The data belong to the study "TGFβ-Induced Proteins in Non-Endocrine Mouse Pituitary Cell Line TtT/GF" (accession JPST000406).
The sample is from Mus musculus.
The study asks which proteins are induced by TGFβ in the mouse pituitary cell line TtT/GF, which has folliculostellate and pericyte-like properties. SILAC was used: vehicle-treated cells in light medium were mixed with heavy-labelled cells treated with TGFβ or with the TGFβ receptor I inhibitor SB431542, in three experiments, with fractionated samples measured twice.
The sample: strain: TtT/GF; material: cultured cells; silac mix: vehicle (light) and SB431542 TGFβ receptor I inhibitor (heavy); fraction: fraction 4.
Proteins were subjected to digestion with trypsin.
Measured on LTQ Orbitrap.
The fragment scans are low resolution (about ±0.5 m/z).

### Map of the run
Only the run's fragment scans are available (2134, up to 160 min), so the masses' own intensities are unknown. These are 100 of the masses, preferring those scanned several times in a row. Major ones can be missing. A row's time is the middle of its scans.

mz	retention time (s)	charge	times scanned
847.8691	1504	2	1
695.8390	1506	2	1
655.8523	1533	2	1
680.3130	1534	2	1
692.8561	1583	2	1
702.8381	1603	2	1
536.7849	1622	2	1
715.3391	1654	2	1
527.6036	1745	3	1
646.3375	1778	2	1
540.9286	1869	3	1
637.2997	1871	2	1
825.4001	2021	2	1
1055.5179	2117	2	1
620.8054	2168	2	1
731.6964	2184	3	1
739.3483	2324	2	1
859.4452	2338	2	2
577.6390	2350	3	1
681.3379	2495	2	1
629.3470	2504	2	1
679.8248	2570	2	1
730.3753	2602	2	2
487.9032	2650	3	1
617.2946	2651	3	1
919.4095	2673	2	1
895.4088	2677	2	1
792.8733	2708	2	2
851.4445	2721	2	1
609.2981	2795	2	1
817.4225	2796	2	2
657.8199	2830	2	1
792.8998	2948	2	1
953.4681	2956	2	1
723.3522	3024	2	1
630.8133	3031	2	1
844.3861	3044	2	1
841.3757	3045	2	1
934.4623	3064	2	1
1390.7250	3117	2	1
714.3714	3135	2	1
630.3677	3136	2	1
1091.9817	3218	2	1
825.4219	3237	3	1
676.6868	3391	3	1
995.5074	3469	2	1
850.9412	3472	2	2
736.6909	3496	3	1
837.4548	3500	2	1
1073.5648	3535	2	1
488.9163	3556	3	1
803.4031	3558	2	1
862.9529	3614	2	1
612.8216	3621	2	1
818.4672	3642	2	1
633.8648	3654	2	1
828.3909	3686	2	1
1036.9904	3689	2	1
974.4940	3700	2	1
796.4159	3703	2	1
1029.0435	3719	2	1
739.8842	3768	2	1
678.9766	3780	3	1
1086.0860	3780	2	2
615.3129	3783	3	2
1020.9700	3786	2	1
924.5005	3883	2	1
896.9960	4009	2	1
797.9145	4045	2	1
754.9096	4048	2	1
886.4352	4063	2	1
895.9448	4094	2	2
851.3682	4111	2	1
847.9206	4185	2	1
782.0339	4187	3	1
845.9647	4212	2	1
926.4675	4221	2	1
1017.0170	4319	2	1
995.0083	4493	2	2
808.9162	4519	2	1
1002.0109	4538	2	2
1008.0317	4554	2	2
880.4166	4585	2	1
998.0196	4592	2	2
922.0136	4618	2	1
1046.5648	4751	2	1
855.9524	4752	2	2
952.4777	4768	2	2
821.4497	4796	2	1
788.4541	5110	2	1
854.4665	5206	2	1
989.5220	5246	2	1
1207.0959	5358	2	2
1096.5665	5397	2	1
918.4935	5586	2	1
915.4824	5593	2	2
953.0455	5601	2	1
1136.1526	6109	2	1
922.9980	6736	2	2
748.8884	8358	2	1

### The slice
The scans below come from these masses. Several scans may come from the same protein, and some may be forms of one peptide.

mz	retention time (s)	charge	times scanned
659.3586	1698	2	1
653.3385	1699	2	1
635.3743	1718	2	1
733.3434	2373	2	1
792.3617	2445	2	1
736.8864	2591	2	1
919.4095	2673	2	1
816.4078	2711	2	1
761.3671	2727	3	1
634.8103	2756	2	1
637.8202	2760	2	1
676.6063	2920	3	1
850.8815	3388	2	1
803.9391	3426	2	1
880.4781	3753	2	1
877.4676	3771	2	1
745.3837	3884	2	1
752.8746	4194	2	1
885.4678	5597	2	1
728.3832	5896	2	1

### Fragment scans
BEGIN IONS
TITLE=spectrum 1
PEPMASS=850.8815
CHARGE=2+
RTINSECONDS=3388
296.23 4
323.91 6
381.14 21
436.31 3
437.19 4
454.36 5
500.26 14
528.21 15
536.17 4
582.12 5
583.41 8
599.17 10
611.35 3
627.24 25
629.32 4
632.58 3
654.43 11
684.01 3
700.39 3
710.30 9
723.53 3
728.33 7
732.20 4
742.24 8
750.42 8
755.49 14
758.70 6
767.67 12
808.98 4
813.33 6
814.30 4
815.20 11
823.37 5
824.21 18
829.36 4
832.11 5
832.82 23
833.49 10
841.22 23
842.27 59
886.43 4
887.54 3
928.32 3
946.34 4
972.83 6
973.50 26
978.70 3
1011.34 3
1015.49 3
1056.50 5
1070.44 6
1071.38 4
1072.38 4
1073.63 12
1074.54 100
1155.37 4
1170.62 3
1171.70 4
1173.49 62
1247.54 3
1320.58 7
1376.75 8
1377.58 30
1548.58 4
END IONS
Fragment assignments: 296.23 [a2]; 381.14 [b3]; 436.31 [y4-H2O]; 437.19 [y4-NH3]; 454.36 [y4]; 500.26 [a4]; 528.21 [b4]; 583.41 [y5]; 599.17 [a5]; 627.24 [b5]; 654.43 [y6]; 700.39 [a6]; 710.30 [b6-H2O]; 728.33 [b6]; 755.49 [y7]; 841.22 [b7-H2O]; 928.32 [b8-H2O]; 946.34 [b8]; 973.50 [y9]; 1056.50 [y10-H2O]; 1074.54 [y10]; 1173.49 [y11]; 1247.54 [b11]; 1320.58 [y12]; 1376.75 [b12]; 1377.58 [y13]; 1548.58 [b14]
Rank 1: C[+57.0215]YGFVTMSTAEEATK[+6.0201], 99%

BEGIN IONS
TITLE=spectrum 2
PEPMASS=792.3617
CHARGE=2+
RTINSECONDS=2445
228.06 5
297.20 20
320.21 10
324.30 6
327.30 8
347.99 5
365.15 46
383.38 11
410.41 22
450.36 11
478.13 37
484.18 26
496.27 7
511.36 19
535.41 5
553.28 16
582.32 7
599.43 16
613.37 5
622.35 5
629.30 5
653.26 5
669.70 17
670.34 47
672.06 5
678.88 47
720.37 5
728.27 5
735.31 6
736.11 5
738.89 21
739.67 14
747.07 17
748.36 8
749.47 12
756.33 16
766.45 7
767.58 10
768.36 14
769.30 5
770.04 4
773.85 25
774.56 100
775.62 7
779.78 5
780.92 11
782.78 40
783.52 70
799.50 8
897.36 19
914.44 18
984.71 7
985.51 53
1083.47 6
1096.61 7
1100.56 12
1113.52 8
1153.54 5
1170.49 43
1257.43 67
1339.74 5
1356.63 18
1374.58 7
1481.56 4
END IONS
Fragment assignments: 228.06 [b2]; 324.30 [y3]; 327.30 [b3]; 484.18 [y4]; 582.32 [b6-NH3]; 599.43 [b6]; 613.37 [y5]; 629.30 [y11++]; 653.26 [y6-NH3]; 670.34 [y6]; 678.88 [y12++]; 767.58 [b7-H2O]; 768.36 [b7-NH3]; 769.30 [b7-NH3 13C]; 783.52 [p-H2O++]; 799.50 [y7]; 897.36 [b8-NH3]; 914.44 [b8]; 985.51 [y8]; 1083.47 [b10-NH3]; 1096.61 [y9-NH3]; 1100.56 [b10]; 1113.52 [y9]; 1153.54 [y10-NH3]; 1170.49 [y10]; 1257.43 [y11]; 1339.74 [y12-NH3]; 1356.63 [y12]; 1374.58 [b12]
Rank 1: INVSGQWEGEC[+57.0215]NGK[+6.0201], 99%

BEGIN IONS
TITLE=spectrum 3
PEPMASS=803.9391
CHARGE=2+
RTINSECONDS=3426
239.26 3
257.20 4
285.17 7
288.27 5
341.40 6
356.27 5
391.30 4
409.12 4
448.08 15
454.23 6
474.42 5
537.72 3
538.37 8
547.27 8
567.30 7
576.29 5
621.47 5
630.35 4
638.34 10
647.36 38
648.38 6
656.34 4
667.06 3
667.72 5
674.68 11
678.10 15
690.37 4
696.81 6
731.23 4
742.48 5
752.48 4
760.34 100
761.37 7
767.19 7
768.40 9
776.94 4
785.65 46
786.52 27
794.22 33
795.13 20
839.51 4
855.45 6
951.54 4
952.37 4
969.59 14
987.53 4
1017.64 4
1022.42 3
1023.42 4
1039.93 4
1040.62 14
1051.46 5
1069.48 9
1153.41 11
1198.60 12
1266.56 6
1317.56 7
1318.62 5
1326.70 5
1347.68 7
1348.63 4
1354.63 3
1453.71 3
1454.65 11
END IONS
Fragment assignments: 391.30 [y3-H2O]; 409.12 [y3]; 454.23 [b4]; 538.37 [y4]; 567.30 [b5]; 621.47 [b6-NH3]; 638.34 [b6]; 690.37 [y12++]; 752.48 [b7]; 768.40 [y6]; 839.51 [b8]; 855.45 [y7]; 951.54 [y8-H2O]; 952.37 [y8-NH3]; 969.59 [y8]; 1022.42 [y9-H2O]; 1023.42 [y9-NH3]; 1040.62 [y9]; 1051.46 [b10-H2O]; 1069.48 [b10]; 1153.41 [y10]; 1198.60 [b11]; 1266.56 [y11]; 1326.70 [b12]; 1454.65 [b13]
Rank 1: NLLLLANSTEEQQK[+6.0201], 99%

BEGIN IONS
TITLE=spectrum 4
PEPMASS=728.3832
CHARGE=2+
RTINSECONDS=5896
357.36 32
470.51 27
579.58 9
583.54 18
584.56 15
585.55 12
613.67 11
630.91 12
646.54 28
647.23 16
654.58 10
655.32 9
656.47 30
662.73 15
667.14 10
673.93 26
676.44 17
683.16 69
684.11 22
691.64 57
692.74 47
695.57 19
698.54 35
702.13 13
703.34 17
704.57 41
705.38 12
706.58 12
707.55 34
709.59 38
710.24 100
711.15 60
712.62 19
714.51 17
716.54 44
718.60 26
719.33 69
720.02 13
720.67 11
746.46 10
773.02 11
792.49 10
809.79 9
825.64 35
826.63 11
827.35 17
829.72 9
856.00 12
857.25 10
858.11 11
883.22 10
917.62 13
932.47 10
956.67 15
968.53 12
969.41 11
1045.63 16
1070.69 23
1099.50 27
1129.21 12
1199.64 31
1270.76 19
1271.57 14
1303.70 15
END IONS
Fragment assignments: 357.36 [y3]; 470.51 [y4]; 583.54 [y5]; 712.62 [y6]; 719.33 [p-H2O++]; 825.64 [y7]; 826.63 [y7 13C]; 956.67 [y8]; 968.53 [b9-H2O]; 1070.69 [y9]; 1099.50 [b10]; 1199.64 [y10]; 1270.76 [y11]; 1271.57 [y11 13C]; 1303.70 [b12]
Rank 1: NAAENMLEILGFK[+6.0201], 99%

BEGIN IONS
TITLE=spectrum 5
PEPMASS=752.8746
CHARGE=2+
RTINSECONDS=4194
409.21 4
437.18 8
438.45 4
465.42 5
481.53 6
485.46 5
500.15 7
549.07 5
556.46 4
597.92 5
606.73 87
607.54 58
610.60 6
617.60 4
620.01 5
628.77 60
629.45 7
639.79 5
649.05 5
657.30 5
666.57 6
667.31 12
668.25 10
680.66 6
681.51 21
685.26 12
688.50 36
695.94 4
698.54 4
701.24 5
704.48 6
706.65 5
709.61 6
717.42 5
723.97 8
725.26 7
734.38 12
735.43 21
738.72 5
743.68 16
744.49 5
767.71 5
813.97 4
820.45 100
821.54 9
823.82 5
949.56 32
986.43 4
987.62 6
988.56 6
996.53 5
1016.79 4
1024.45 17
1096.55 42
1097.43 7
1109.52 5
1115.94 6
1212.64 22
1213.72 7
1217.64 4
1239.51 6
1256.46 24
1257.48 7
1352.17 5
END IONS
Fragment assignments: 409.21 [b3]; 628.77 [y10++]; 657.30 [a5]; 667.31 [b5-H2O]; 685.26 [b5]; 743.68 [p-H2O++]; 820.45 [y7]; 821.54 [y7 13C]; 949.56 [y8]; 1024.45 [b8]; 1096.55 [y9]; 1097.43 [y9 13C]; 1239.51 [b10]; 1256.46 [y10]; 1257.48 [y10 13C]
Rank 1: TFC[+57.0215]FEPLESQIK[+6.0201], 99%

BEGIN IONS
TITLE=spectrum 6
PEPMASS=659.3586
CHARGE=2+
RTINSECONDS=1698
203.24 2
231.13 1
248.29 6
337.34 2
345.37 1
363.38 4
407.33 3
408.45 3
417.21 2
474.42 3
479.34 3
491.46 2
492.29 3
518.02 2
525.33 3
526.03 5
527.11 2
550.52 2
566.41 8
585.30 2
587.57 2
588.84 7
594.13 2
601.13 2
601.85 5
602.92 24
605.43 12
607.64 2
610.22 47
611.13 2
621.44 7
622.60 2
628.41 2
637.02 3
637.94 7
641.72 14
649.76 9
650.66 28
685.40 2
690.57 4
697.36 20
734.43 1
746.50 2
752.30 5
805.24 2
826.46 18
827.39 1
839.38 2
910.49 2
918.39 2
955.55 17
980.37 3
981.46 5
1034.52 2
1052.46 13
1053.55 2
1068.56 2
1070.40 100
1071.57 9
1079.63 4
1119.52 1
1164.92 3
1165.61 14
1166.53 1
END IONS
Fragment assignments: 363.38 [b3]; 474.42 [b4-H2O]; 479.34 [y5]; 492.29 [b4]; 566.41 [y6]; 602.92 [y11++]; 621.44 [b5]; 622.60 [b5 13C]; 650.66 [p-H2O++]; 697.36 [y7]; 752.30 [b6]; 826.46 [y8]; 827.39 [y8 13C]; 839.38 [b7]; 910.49 [b8]; 955.55 [y9]; 981.46 [b9]; 1052.46 [b10]; 1070.40 [y10]; 1071.57 [y10 13C]; 1165.61 [b11]; 1166.53 [b11 13C]
Rank 1: LK[+6.0201]DEEMSAAAIK[+6.0201], 99%

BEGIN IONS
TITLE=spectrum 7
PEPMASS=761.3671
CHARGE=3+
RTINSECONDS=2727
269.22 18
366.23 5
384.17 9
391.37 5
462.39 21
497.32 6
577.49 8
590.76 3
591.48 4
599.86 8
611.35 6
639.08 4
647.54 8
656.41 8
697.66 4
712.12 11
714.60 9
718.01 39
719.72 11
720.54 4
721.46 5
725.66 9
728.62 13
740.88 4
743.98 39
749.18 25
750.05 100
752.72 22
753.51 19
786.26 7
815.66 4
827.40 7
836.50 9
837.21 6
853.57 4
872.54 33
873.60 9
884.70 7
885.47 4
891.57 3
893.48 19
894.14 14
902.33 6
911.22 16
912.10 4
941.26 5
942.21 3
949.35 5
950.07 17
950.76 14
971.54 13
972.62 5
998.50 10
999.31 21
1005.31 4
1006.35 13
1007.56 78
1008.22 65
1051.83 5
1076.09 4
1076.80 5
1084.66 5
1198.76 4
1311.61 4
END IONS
Fragment assignments: 269.22 [b2]; 366.23 [b3-H2O]; 384.17 [b3]; 391.37 [y3]; 462.39 [y4]; 497.32 [b4]; 577.49 [y5]; 611.35 [b5]; 647.54 [b11-H2O++]; 656.41 [b11++]; 714.60 [y6]; 718.01 [y19+++]; 725.66 [b13-H2O++]; 728.62 [y13++]; 827.40 [b7]; 836.50 [y15++]; 853.57 [b15++]; 872.54 [y8]; 873.60 [y8 13C]; 893.48 [y16++]; 911.22 [b16++]; 950.07 [y17++]; 971.54 [y9]; 972.62 [y9 13C]; 998.50 [y18-H2O++]; 1007.56 [y18++]; 1076.09 [y19++]; 1084.66 [y10]; 1198.76 [y11]; 1311.61 [b11]
Rank 1: MHDLNTDQENLVGTHDAPIR[+6.0201], 99%

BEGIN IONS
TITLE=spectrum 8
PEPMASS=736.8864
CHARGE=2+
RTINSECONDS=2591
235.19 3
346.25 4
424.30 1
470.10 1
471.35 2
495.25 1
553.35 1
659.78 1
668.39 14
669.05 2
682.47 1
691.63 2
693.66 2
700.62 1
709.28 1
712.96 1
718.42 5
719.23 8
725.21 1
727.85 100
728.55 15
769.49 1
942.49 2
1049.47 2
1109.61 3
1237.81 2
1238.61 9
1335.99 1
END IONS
Fragment assignments: 235.19 [b2]; 346.25 [b3-H2O]; 424.30 [y4]; 553.35 [y5]; 668.39 [y12++]; 727.85 [p-H2O++]; 1049.47 [b9]; 1109.61 [y10]; 1238.61 [y11]
Rank 1: HPELNISEEGITK[+6.0201], 99%

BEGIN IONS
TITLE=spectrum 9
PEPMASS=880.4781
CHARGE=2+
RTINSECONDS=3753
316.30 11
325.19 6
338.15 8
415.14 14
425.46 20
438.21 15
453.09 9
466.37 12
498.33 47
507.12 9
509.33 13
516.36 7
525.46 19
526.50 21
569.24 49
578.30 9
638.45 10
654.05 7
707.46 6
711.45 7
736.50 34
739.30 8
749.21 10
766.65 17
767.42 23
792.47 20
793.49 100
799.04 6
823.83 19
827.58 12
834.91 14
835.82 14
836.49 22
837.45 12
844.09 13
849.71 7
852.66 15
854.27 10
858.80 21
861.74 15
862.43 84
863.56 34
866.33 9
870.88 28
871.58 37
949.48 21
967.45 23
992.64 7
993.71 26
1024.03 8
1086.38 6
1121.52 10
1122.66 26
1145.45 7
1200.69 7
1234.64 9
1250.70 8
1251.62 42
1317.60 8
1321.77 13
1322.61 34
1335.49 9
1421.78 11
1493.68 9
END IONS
Fragment assignments: 338.15 [y3]; 425.46 [y4]; 438.21 [b4]; 509.33 [b5]; 526.50 [y5]; 638.45 [b6]; 711.45 [y14++]; 736.50 [y7]; 739.30 [a7]; 767.42 [b7]; 793.49 [y8]; 862.43 [b8-H2O]; 863.56 [b8-H2O 13C]; 871.58 [p-H2O++]; 949.48 [b9-H2O]; 967.45 [b9]; 993.71 [y10]; 1121.52 [b11]; 1122.66 [y11]; 1234.64 [b12]; 1251.62 [y12]; 1317.60 [b13-H2O]; 1322.61 [y13]; 1421.78 [y14]; 1493.68 [b15]
Rank 1: LPQVAEEISGPLTSANK[+6.0201], 95%

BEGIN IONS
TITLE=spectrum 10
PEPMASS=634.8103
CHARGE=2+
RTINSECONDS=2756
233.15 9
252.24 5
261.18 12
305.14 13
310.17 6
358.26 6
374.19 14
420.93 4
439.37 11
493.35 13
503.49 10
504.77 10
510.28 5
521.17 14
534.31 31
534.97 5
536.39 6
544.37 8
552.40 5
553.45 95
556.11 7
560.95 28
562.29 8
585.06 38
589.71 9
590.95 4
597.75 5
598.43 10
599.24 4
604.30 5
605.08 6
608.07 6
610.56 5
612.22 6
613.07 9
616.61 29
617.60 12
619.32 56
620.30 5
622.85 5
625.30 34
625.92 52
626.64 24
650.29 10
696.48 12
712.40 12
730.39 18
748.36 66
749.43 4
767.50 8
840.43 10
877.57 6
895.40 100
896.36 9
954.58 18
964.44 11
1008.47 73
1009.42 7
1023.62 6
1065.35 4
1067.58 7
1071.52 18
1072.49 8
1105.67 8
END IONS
Fragment assignments: 233.15 [a2]; 261.18 [b2]; 305.14 [y3]; 310.17 [y6++]; 374.19 [b3]; 439.37 [y8-H2O++]; 493.35 [a4]; 504.77 [y9++]; 521.17 [b4]; 544.37 [y10-H2O++ or y5-H2O]; 553.45 [y10++]; 562.29 [y5]; 619.32 [y6]; 620.30 [y6 13C]; 625.92 [p-H2O++]; 650.29 [b5]; 730.39 [y7-H2O]; 748.36 [y7]; 749.43 [y7 13C]; 895.40 [y8]; 896.36 [y8 13C]; 964.44 [b8]; 1008.47 [y9]; 1009.42 [y9 13C]; 1065.35 [b9]; 1105.67 [y10]
Rank 1: YPLFEGQETGK, 99%

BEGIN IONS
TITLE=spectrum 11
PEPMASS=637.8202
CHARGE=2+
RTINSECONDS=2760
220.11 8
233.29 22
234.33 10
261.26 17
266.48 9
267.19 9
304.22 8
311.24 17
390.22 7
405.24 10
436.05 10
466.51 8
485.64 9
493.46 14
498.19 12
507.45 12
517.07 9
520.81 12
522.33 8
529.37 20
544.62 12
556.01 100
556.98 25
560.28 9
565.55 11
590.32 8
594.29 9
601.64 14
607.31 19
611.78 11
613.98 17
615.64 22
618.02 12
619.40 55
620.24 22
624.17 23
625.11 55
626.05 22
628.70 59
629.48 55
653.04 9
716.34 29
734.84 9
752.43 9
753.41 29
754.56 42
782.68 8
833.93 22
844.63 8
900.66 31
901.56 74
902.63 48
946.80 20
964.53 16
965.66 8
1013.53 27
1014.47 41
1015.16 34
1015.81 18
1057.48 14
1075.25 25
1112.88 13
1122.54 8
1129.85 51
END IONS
Relative to scan 10, this peptide measures about 6.02 Da heavier. Shared peaks include scan 10's b2 and b8. Moved by the same mass: scan 10's y3 to 311.24, y6 to 625.11, y7 to 754.56, y8 to 901.56, y9 to 1014.47.
Fragment assignments: 233.29 [a2]; 261.26 [b2]; 311.24 [y3]; 493.46 [a4]; 607.31 [y6-H2O]; 625.11 [y6]; 626.05 [y6 13C]; 628.70 [p-H2O++]; 754.56 [y7]; 901.56 [y8]; 902.63 [y8 13C]; 964.53 [b8]; 965.66 [b8 13C]; 1014.47 [y9]; 1122.54 [b10]
Rank 1: YPLFEGQETGK[+6.0201], 99%

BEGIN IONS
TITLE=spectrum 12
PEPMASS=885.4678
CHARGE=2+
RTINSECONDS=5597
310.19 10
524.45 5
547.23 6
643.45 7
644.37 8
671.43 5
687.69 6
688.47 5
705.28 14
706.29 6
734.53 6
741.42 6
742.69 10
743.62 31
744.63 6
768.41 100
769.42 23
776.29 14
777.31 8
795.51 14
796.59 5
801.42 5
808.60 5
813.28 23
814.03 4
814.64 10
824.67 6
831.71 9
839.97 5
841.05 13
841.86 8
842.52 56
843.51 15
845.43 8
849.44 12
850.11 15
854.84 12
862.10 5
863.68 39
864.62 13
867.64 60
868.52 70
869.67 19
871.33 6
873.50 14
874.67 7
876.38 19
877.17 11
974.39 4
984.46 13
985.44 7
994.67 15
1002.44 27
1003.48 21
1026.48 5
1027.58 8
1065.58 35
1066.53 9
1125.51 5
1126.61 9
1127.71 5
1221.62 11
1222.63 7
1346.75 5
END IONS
Fragment assignments: 310.19 [y2]; 671.43 [y5]; 705.28 [b6]; 706.29 [b6 13C]; 768.41 [y6]; 769.42 [y6 13C]; 776.29 [b7]; 777.31 [b7 13C]; 871.33 [b8-H2O]; 876.38 [p-H2O++]; 984.46 [b9-H2O]; 994.67 [y8]; 1002.44 [b9]; 1003.48 [b9 13C]; 1065.58 [y9]; 1066.53 [y9 13C]; 1221.62 [y11]; 1222.63 [y11 13C]
Rank 1: YAWQGVALLPFVDER[+6.0201], 99%

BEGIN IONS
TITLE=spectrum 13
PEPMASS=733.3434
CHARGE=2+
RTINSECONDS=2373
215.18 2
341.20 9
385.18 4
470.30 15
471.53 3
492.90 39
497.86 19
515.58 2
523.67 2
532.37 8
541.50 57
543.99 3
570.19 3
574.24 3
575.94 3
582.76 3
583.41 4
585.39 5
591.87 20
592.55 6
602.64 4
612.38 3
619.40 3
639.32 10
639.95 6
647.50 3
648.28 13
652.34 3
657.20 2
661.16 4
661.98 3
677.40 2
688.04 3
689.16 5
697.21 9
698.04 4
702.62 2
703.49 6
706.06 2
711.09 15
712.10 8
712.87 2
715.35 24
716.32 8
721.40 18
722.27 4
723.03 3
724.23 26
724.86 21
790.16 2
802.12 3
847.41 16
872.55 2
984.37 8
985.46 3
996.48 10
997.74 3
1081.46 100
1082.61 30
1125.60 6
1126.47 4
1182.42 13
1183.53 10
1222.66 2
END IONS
Fragment assignments: 341.20 [y2]; 385.18 [b4]; 470.30 [y3]; 492.90 [y7++]; 532.37 [y8-H2O++]; 541.50 [y8++]; 585.39 [y4]; 591.87 [y9++]; 619.40 [b6]; 639.32 [y10-H2O++]; 648.28 [y10++]; 715.35 [y5-NH3]; 716.32 [y5-NH3 13C]; 724.23 [p-H2O++]; 847.41 [y6]; 984.37 [y7]; 985.46 [y7 13C]; 996.48 [b9]; 1081.46 [y8]; 1082.61 [y8 13C]; 1125.60 [b10]; 1126.47 [b10 13C]; 1182.42 [y9]; 1183.53 [y9 13C]
Rank 1: AVITPHDFDEC[+57.0215]R[+6.0201], 99%

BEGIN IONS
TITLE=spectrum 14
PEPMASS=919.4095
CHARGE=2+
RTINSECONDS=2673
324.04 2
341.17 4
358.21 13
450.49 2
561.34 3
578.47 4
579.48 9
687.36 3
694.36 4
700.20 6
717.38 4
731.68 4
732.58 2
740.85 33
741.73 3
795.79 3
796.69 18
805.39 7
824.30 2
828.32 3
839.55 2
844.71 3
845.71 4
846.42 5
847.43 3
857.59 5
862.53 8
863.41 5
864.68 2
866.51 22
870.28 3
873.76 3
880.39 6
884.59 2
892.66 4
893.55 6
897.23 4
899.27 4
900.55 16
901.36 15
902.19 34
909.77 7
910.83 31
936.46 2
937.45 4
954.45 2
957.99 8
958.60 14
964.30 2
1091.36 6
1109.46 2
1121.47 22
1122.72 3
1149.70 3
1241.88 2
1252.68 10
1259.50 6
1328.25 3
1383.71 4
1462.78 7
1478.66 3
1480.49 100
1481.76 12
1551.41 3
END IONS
Fragment assignments: 341.17 [b3-NH3]; 358.21 [b3]; 450.49 [y3]; 579.48 [y4]; 694.36 [y5]; 700.20 [b6-NH3]; 717.38 [b6]; 740.85 [y11++]; 796.69 [y12-H2O++]; 805.39 [y12++]; 839.55 [y6-H2O]; 857.59 [y6]; 880.39 [b7]; 910.83 [p-H2O++]; 958.60 [y7]; 964.30 [b8-NH3]; 1121.47 [y8]; 1252.68 [y9]; 1259.50 [b10]; 1383.71 [y10]; 1462.78 [y11-H2O]; 1480.49 [y11]
Rank 1: NNEPMMYTYDEYK[+6.0201]K[+6.0201], 99%

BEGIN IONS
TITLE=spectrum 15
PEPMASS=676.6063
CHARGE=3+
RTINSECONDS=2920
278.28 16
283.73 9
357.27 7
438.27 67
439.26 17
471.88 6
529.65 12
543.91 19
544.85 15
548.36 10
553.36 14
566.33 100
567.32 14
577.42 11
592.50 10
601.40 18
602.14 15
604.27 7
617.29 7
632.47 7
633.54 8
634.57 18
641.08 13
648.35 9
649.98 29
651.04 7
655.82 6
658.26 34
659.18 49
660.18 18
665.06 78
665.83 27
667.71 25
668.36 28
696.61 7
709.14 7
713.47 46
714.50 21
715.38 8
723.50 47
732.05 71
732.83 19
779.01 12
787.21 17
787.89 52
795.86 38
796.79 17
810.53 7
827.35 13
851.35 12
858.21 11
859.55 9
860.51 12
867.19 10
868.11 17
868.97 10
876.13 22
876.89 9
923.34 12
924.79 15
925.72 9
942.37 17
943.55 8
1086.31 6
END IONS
Fragment assignments: 278.28 [y2]; 283.73 [y4++]; 357.27 [y5++]; 438.27 [y3]; 439.26 [y3 13C]; 471.88 [y7++]; 543.91 [b8++]; 548.36 [y4-H2O]; 553.36 [y8++]; 566.33 [y4]; 567.32 [y4 13C]; 592.50 [b9-H2O++]; 601.40 [b9++]; 658.26 [b10++]; 713.47 [y5]; 714.50 [y5 13C]; 732.05 [b11++]; 795.86 [b12++]; 810.53 [y6-NH3]; 827.35 [y6]; 876.13 [b13++]; 923.34 [b7]; 942.37 [y7]; 943.55 [y7 13C]; 1086.31 [b8]
Rank 1: YEGHFC[+57.0215]EYDNFQC[+57.0215]PR[+6.0201], 99%

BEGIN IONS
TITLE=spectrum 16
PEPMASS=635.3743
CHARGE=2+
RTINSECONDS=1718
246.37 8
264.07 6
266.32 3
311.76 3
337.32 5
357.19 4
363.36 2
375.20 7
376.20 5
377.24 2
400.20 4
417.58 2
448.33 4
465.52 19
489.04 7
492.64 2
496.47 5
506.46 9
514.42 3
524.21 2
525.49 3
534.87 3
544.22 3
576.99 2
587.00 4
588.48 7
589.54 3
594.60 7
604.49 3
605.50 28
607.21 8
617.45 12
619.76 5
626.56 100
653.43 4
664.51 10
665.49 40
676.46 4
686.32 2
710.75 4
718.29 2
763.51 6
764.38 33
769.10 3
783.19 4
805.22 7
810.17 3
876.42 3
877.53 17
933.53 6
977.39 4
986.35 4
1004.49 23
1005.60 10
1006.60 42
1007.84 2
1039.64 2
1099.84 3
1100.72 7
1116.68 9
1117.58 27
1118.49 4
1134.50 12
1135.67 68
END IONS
Fragment assignments: 264.07 [b2]; 266.32 [y2]; 337.32 [y3]; 375.20 [b3-H2O]; 448.33 [y4-NH3]; 465.52 [y4]; 506.46 [b4]; 588.48 [b5-NH3]; 589.54 [b5-NH3 13C]; 605.50 [b5]; 626.56 [p-H2O++]; 665.49 [y6]; 676.46 [b6]; 764.38 [y7]; 877.53 [y8]; 933.53 [b8]; 1004.49 [b9]; 1005.60 [b9 13C]; 1006.60 [y9]; 1100.72 [b10-NH3]; 1117.58 [b10]; 1118.49 [b10 13C]; 1135.67 [y10]
Rank 1: K[+6.0201]EELVAEQALK[+6.0201], 50%; else K[+6.0201]EELVAEQAIK[+6.0201], 50%
The I/L forms fit the peaks equally well.

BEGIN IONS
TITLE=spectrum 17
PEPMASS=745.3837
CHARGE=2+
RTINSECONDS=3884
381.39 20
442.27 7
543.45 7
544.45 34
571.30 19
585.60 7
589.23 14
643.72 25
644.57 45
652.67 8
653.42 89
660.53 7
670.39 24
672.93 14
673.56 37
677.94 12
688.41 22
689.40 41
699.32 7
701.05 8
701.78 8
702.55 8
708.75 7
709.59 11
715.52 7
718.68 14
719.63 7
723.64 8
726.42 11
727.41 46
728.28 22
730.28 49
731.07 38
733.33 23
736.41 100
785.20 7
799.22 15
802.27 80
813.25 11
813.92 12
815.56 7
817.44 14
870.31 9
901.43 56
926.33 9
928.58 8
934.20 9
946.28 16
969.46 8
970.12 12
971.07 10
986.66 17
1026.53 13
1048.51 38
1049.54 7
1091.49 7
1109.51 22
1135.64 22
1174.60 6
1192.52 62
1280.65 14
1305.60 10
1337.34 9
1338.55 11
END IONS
Fragment assignments: 381.39 [y3]; 442.27 [b5]; 544.45 [y4]; 571.30 [b6-H2O]; 589.23 [b6]; 653.42 [y11++]; 660.53 [a7]; 670.39 [b7-H2O]; 673.56 [y5]; 688.41 [b7]; 736.41 [p-H2O++]; 785.20 [y6-NH3]; 802.27 [y6]; 817.44 [b8]; 901.43 [y7]; 928.58 [b9-H2O]; 1048.51 [y8]; 1049.54 [y8 13C]; 1091.49 [b10-H2O]; 1109.51 [b10]; 1135.64 [y9]; 1174.60 [y10-H2O]; 1192.52 [y10]; 1305.60 [y11]
Rank 1: LALGSFVEEYNNK[+6.0201], 99%

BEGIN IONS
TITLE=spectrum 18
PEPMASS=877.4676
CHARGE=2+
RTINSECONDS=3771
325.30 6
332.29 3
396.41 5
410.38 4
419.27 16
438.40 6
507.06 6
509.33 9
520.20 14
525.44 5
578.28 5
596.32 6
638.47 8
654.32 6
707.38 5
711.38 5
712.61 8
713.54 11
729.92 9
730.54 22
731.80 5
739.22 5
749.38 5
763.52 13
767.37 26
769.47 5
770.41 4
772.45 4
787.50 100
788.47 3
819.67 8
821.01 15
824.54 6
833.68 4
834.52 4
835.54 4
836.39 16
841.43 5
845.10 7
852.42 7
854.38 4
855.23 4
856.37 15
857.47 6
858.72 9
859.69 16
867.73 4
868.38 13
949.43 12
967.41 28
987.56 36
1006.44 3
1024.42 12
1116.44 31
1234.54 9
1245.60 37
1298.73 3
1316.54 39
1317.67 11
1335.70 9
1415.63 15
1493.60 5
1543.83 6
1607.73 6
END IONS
Relative to scan 9, this peptide measures about 6.02 Da lighter. Shared peaks include that scan's b4, b5, b6, b7, b9, b12 and b15. Moved by the same mass: that scan's y3 to 332.29, y4 to 419.27, y5 to 520.20, y7 to 730.54, y8 to 787.50.
Fragment assignments: 332.29 [y3]; 410.38 [a4]; 419.27 [y4]; 438.40 [b4]; 509.33 [b5]; 520.20 [y5]; 638.47 [b6]; 730.54 [y7]; 739.22 [a7]; 749.38 [b7-H2O]; 763.52 [y15-H2O++]; 767.37 [b7]; 769.47 [y8-H2O]; 772.45 [y15++]; 787.50 [y8]; 788.47 [y8 13C]; 821.01 [y16++]; 852.42 [a8]; 856.37 [y9-H2O]; 868.38 [p-H2O++]; 949.43 [b9-H2O]; 967.41 [b9]; 987.56 [y10]; 1006.44 [b10-H2O]; 1024.42 [b10]; 1116.44 [y11]; 1234.54 [b12]; 1245.60 [y12]; 1298.73 [y13-H2O]; 1316.54 [y13]; 1335.70 [b13]; 1415.63 [y14]; 1493.60 [b15]; 1543.83 [y15]; 1607.73 [b16]
Rank 1: LPQVAEEISGPLTSANK, 98%

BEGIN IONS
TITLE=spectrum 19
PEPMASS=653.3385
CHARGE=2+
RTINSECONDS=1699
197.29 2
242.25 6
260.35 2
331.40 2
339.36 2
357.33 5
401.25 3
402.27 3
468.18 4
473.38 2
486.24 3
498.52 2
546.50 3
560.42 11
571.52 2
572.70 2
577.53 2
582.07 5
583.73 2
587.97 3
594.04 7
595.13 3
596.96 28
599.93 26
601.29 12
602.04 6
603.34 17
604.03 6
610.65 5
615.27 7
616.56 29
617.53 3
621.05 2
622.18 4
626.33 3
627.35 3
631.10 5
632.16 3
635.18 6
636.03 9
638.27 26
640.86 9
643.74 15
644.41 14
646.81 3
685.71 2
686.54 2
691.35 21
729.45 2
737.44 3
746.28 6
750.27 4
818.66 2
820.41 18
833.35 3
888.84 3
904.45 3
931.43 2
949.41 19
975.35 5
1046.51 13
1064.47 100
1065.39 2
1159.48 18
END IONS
Fragment assignments: 357.33 [b3]; 402.27 [y4]; 468.18 [b4-H2O]; 473.38 [y5]; 486.24 [b4]; 560.42 [y6]; 596.96 [y11++]; 615.27 [b5]; 644.41 [p-H2O++]; 691.35 [y7]; 746.28 [b6]; 820.41 [y8]; 833.35 [b7]; 904.45 [b8]; 931.43 [y9-H2O]; 949.41 [y9]; 975.35 [b9]; 1046.51 [b10]; 1064.47 [y10]; 1065.39 [y10 13C]; 1159.48 [b11]
Rank 1: LKDEEMSAAAIK, 99%

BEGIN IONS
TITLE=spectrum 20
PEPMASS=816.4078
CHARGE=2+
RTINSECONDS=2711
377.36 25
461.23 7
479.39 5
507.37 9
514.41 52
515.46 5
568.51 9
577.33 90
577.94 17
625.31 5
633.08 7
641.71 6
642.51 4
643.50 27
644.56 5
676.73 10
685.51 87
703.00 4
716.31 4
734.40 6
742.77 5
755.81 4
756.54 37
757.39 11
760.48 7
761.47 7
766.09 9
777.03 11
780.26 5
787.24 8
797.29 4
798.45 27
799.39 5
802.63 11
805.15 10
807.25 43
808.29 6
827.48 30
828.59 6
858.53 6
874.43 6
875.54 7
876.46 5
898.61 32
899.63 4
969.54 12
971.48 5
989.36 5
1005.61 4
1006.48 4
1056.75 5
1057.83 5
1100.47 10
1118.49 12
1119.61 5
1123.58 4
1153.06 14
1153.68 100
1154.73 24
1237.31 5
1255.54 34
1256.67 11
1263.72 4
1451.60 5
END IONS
Fragment assignments: 377.36 [y3]; 461.23 [b4-H2O]; 479.39 [b4]; 514.41 [y4]; 515.46 [y4 13C]; 568.51 [y11-H2O++]; 577.33 [y11++]; 625.31 [y5-H2O]; 643.50 [y5]; 644.56 [y5 13C]; 676.73 [y13-H2O++ or b13++]; 685.51 [y13++]; 716.31 [b7-H2O]; 734.40 [b7]; 756.54 [y6]; 757.39 [y6 13C]; 787.24 [b8-H2O]; 805.15 [b8]; 807.25 [p-H2O++]; 827.48 [y7]; 828.59 [y7 13C]; 858.53 [b9-H2O]; 898.61 [y8]; 899.63 [y8 13C]; 969.54 [y9]; 971.48 [b10-H2O]; 989.36 [b10]; 1056.75 [y10]; 1100.47 [b11-H2O]; 1118.49 [b11]; 1119.61 [b11 13C]; 1153.68 [y11]; 1154.73 [y11 13C]; 1255.54 [b12]; 1256.67 [b12 13C]; 1451.60 [b14]
Rank 1: FDSEPSAAALEHPVR[+6.0201], 99%

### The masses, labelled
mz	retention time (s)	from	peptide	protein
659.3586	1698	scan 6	LK[+6.0201]DEEMSAAAIK[+6.0201]	Rock2
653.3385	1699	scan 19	LKDEEMSAAAIK	Rock2
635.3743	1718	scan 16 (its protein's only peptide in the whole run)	K[+6.0201]EELVAEQALK[+6.0201] (I or L uncertain)	Bzw2 (or a close relative) (rests on one peptide)
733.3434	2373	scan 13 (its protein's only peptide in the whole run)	AVITPHDFDEC[+57.0215]R[+6.0201]	Cert1 (rests on one peptide)
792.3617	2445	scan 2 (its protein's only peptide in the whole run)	INVSGQWEGEC[+57.0215]NGK[+6.0201]	Crk (rests on one peptide)
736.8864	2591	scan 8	HPELNISEEGITK[+6.0201]	Ubtf
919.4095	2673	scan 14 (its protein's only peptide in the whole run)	NNEPMMYTYDEYK[+6.0201]K[+6.0201]	Col8a1 (rests on one peptide)
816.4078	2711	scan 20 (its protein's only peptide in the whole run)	FDSEPSAAALEHPVR[+6.0201]	Son (rests on one peptide)
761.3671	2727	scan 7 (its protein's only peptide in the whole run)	MHDLNTDQENLVGTHDAPIR[+6.0201]	Bub3 (rests on one peptide)
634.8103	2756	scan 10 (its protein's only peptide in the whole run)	YPLFEGQETGK	Gars1 (rests on one peptide)
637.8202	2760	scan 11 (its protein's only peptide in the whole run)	YPLFEGQETGK[+6.0201]	Gars1 (rests on one peptide)
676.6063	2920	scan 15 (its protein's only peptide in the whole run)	YEGHFC[+57.0215]EYDNFQC[+57.0215]PR[+6.0201]	Itgb4 (or a close relative) (rests on one peptide)
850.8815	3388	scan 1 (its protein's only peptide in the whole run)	C[+57.0215]YGFVTMSTAEEATK[+6.0201]	Safb (rests on one peptide)
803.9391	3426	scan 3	NLLLLANSTEEQQK[+6.0201]	Rock2
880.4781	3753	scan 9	LPQVAEEISGPLTSANK[+6.0201]	Flot1
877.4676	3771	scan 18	LPQVAEEISGPLTSANK	Flot1
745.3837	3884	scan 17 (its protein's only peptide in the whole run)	LALGSFVEEYNNK[+6.0201]	Dcaf7 (rests on one peptide)
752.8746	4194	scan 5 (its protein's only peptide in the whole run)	TFC[+57.0215]FEPLESQIK[+6.0201]	Uba6 (rests on one peptide)
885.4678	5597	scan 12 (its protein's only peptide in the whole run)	YAWQGVALLPFVDER[+6.0201]	Xrn2 (rests on one peptide)
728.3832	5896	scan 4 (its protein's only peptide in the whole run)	NAAENMLEILGFK[+6.0201]	Stau1 (rests on one peptide)

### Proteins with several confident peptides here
- Scans 3, 6 and 19: 2 peptides of Rho-associated protein kinase 2 (Rock2, P70336). These scans cover residues 1006-1017 and 1326-1339 of its 1388 residues.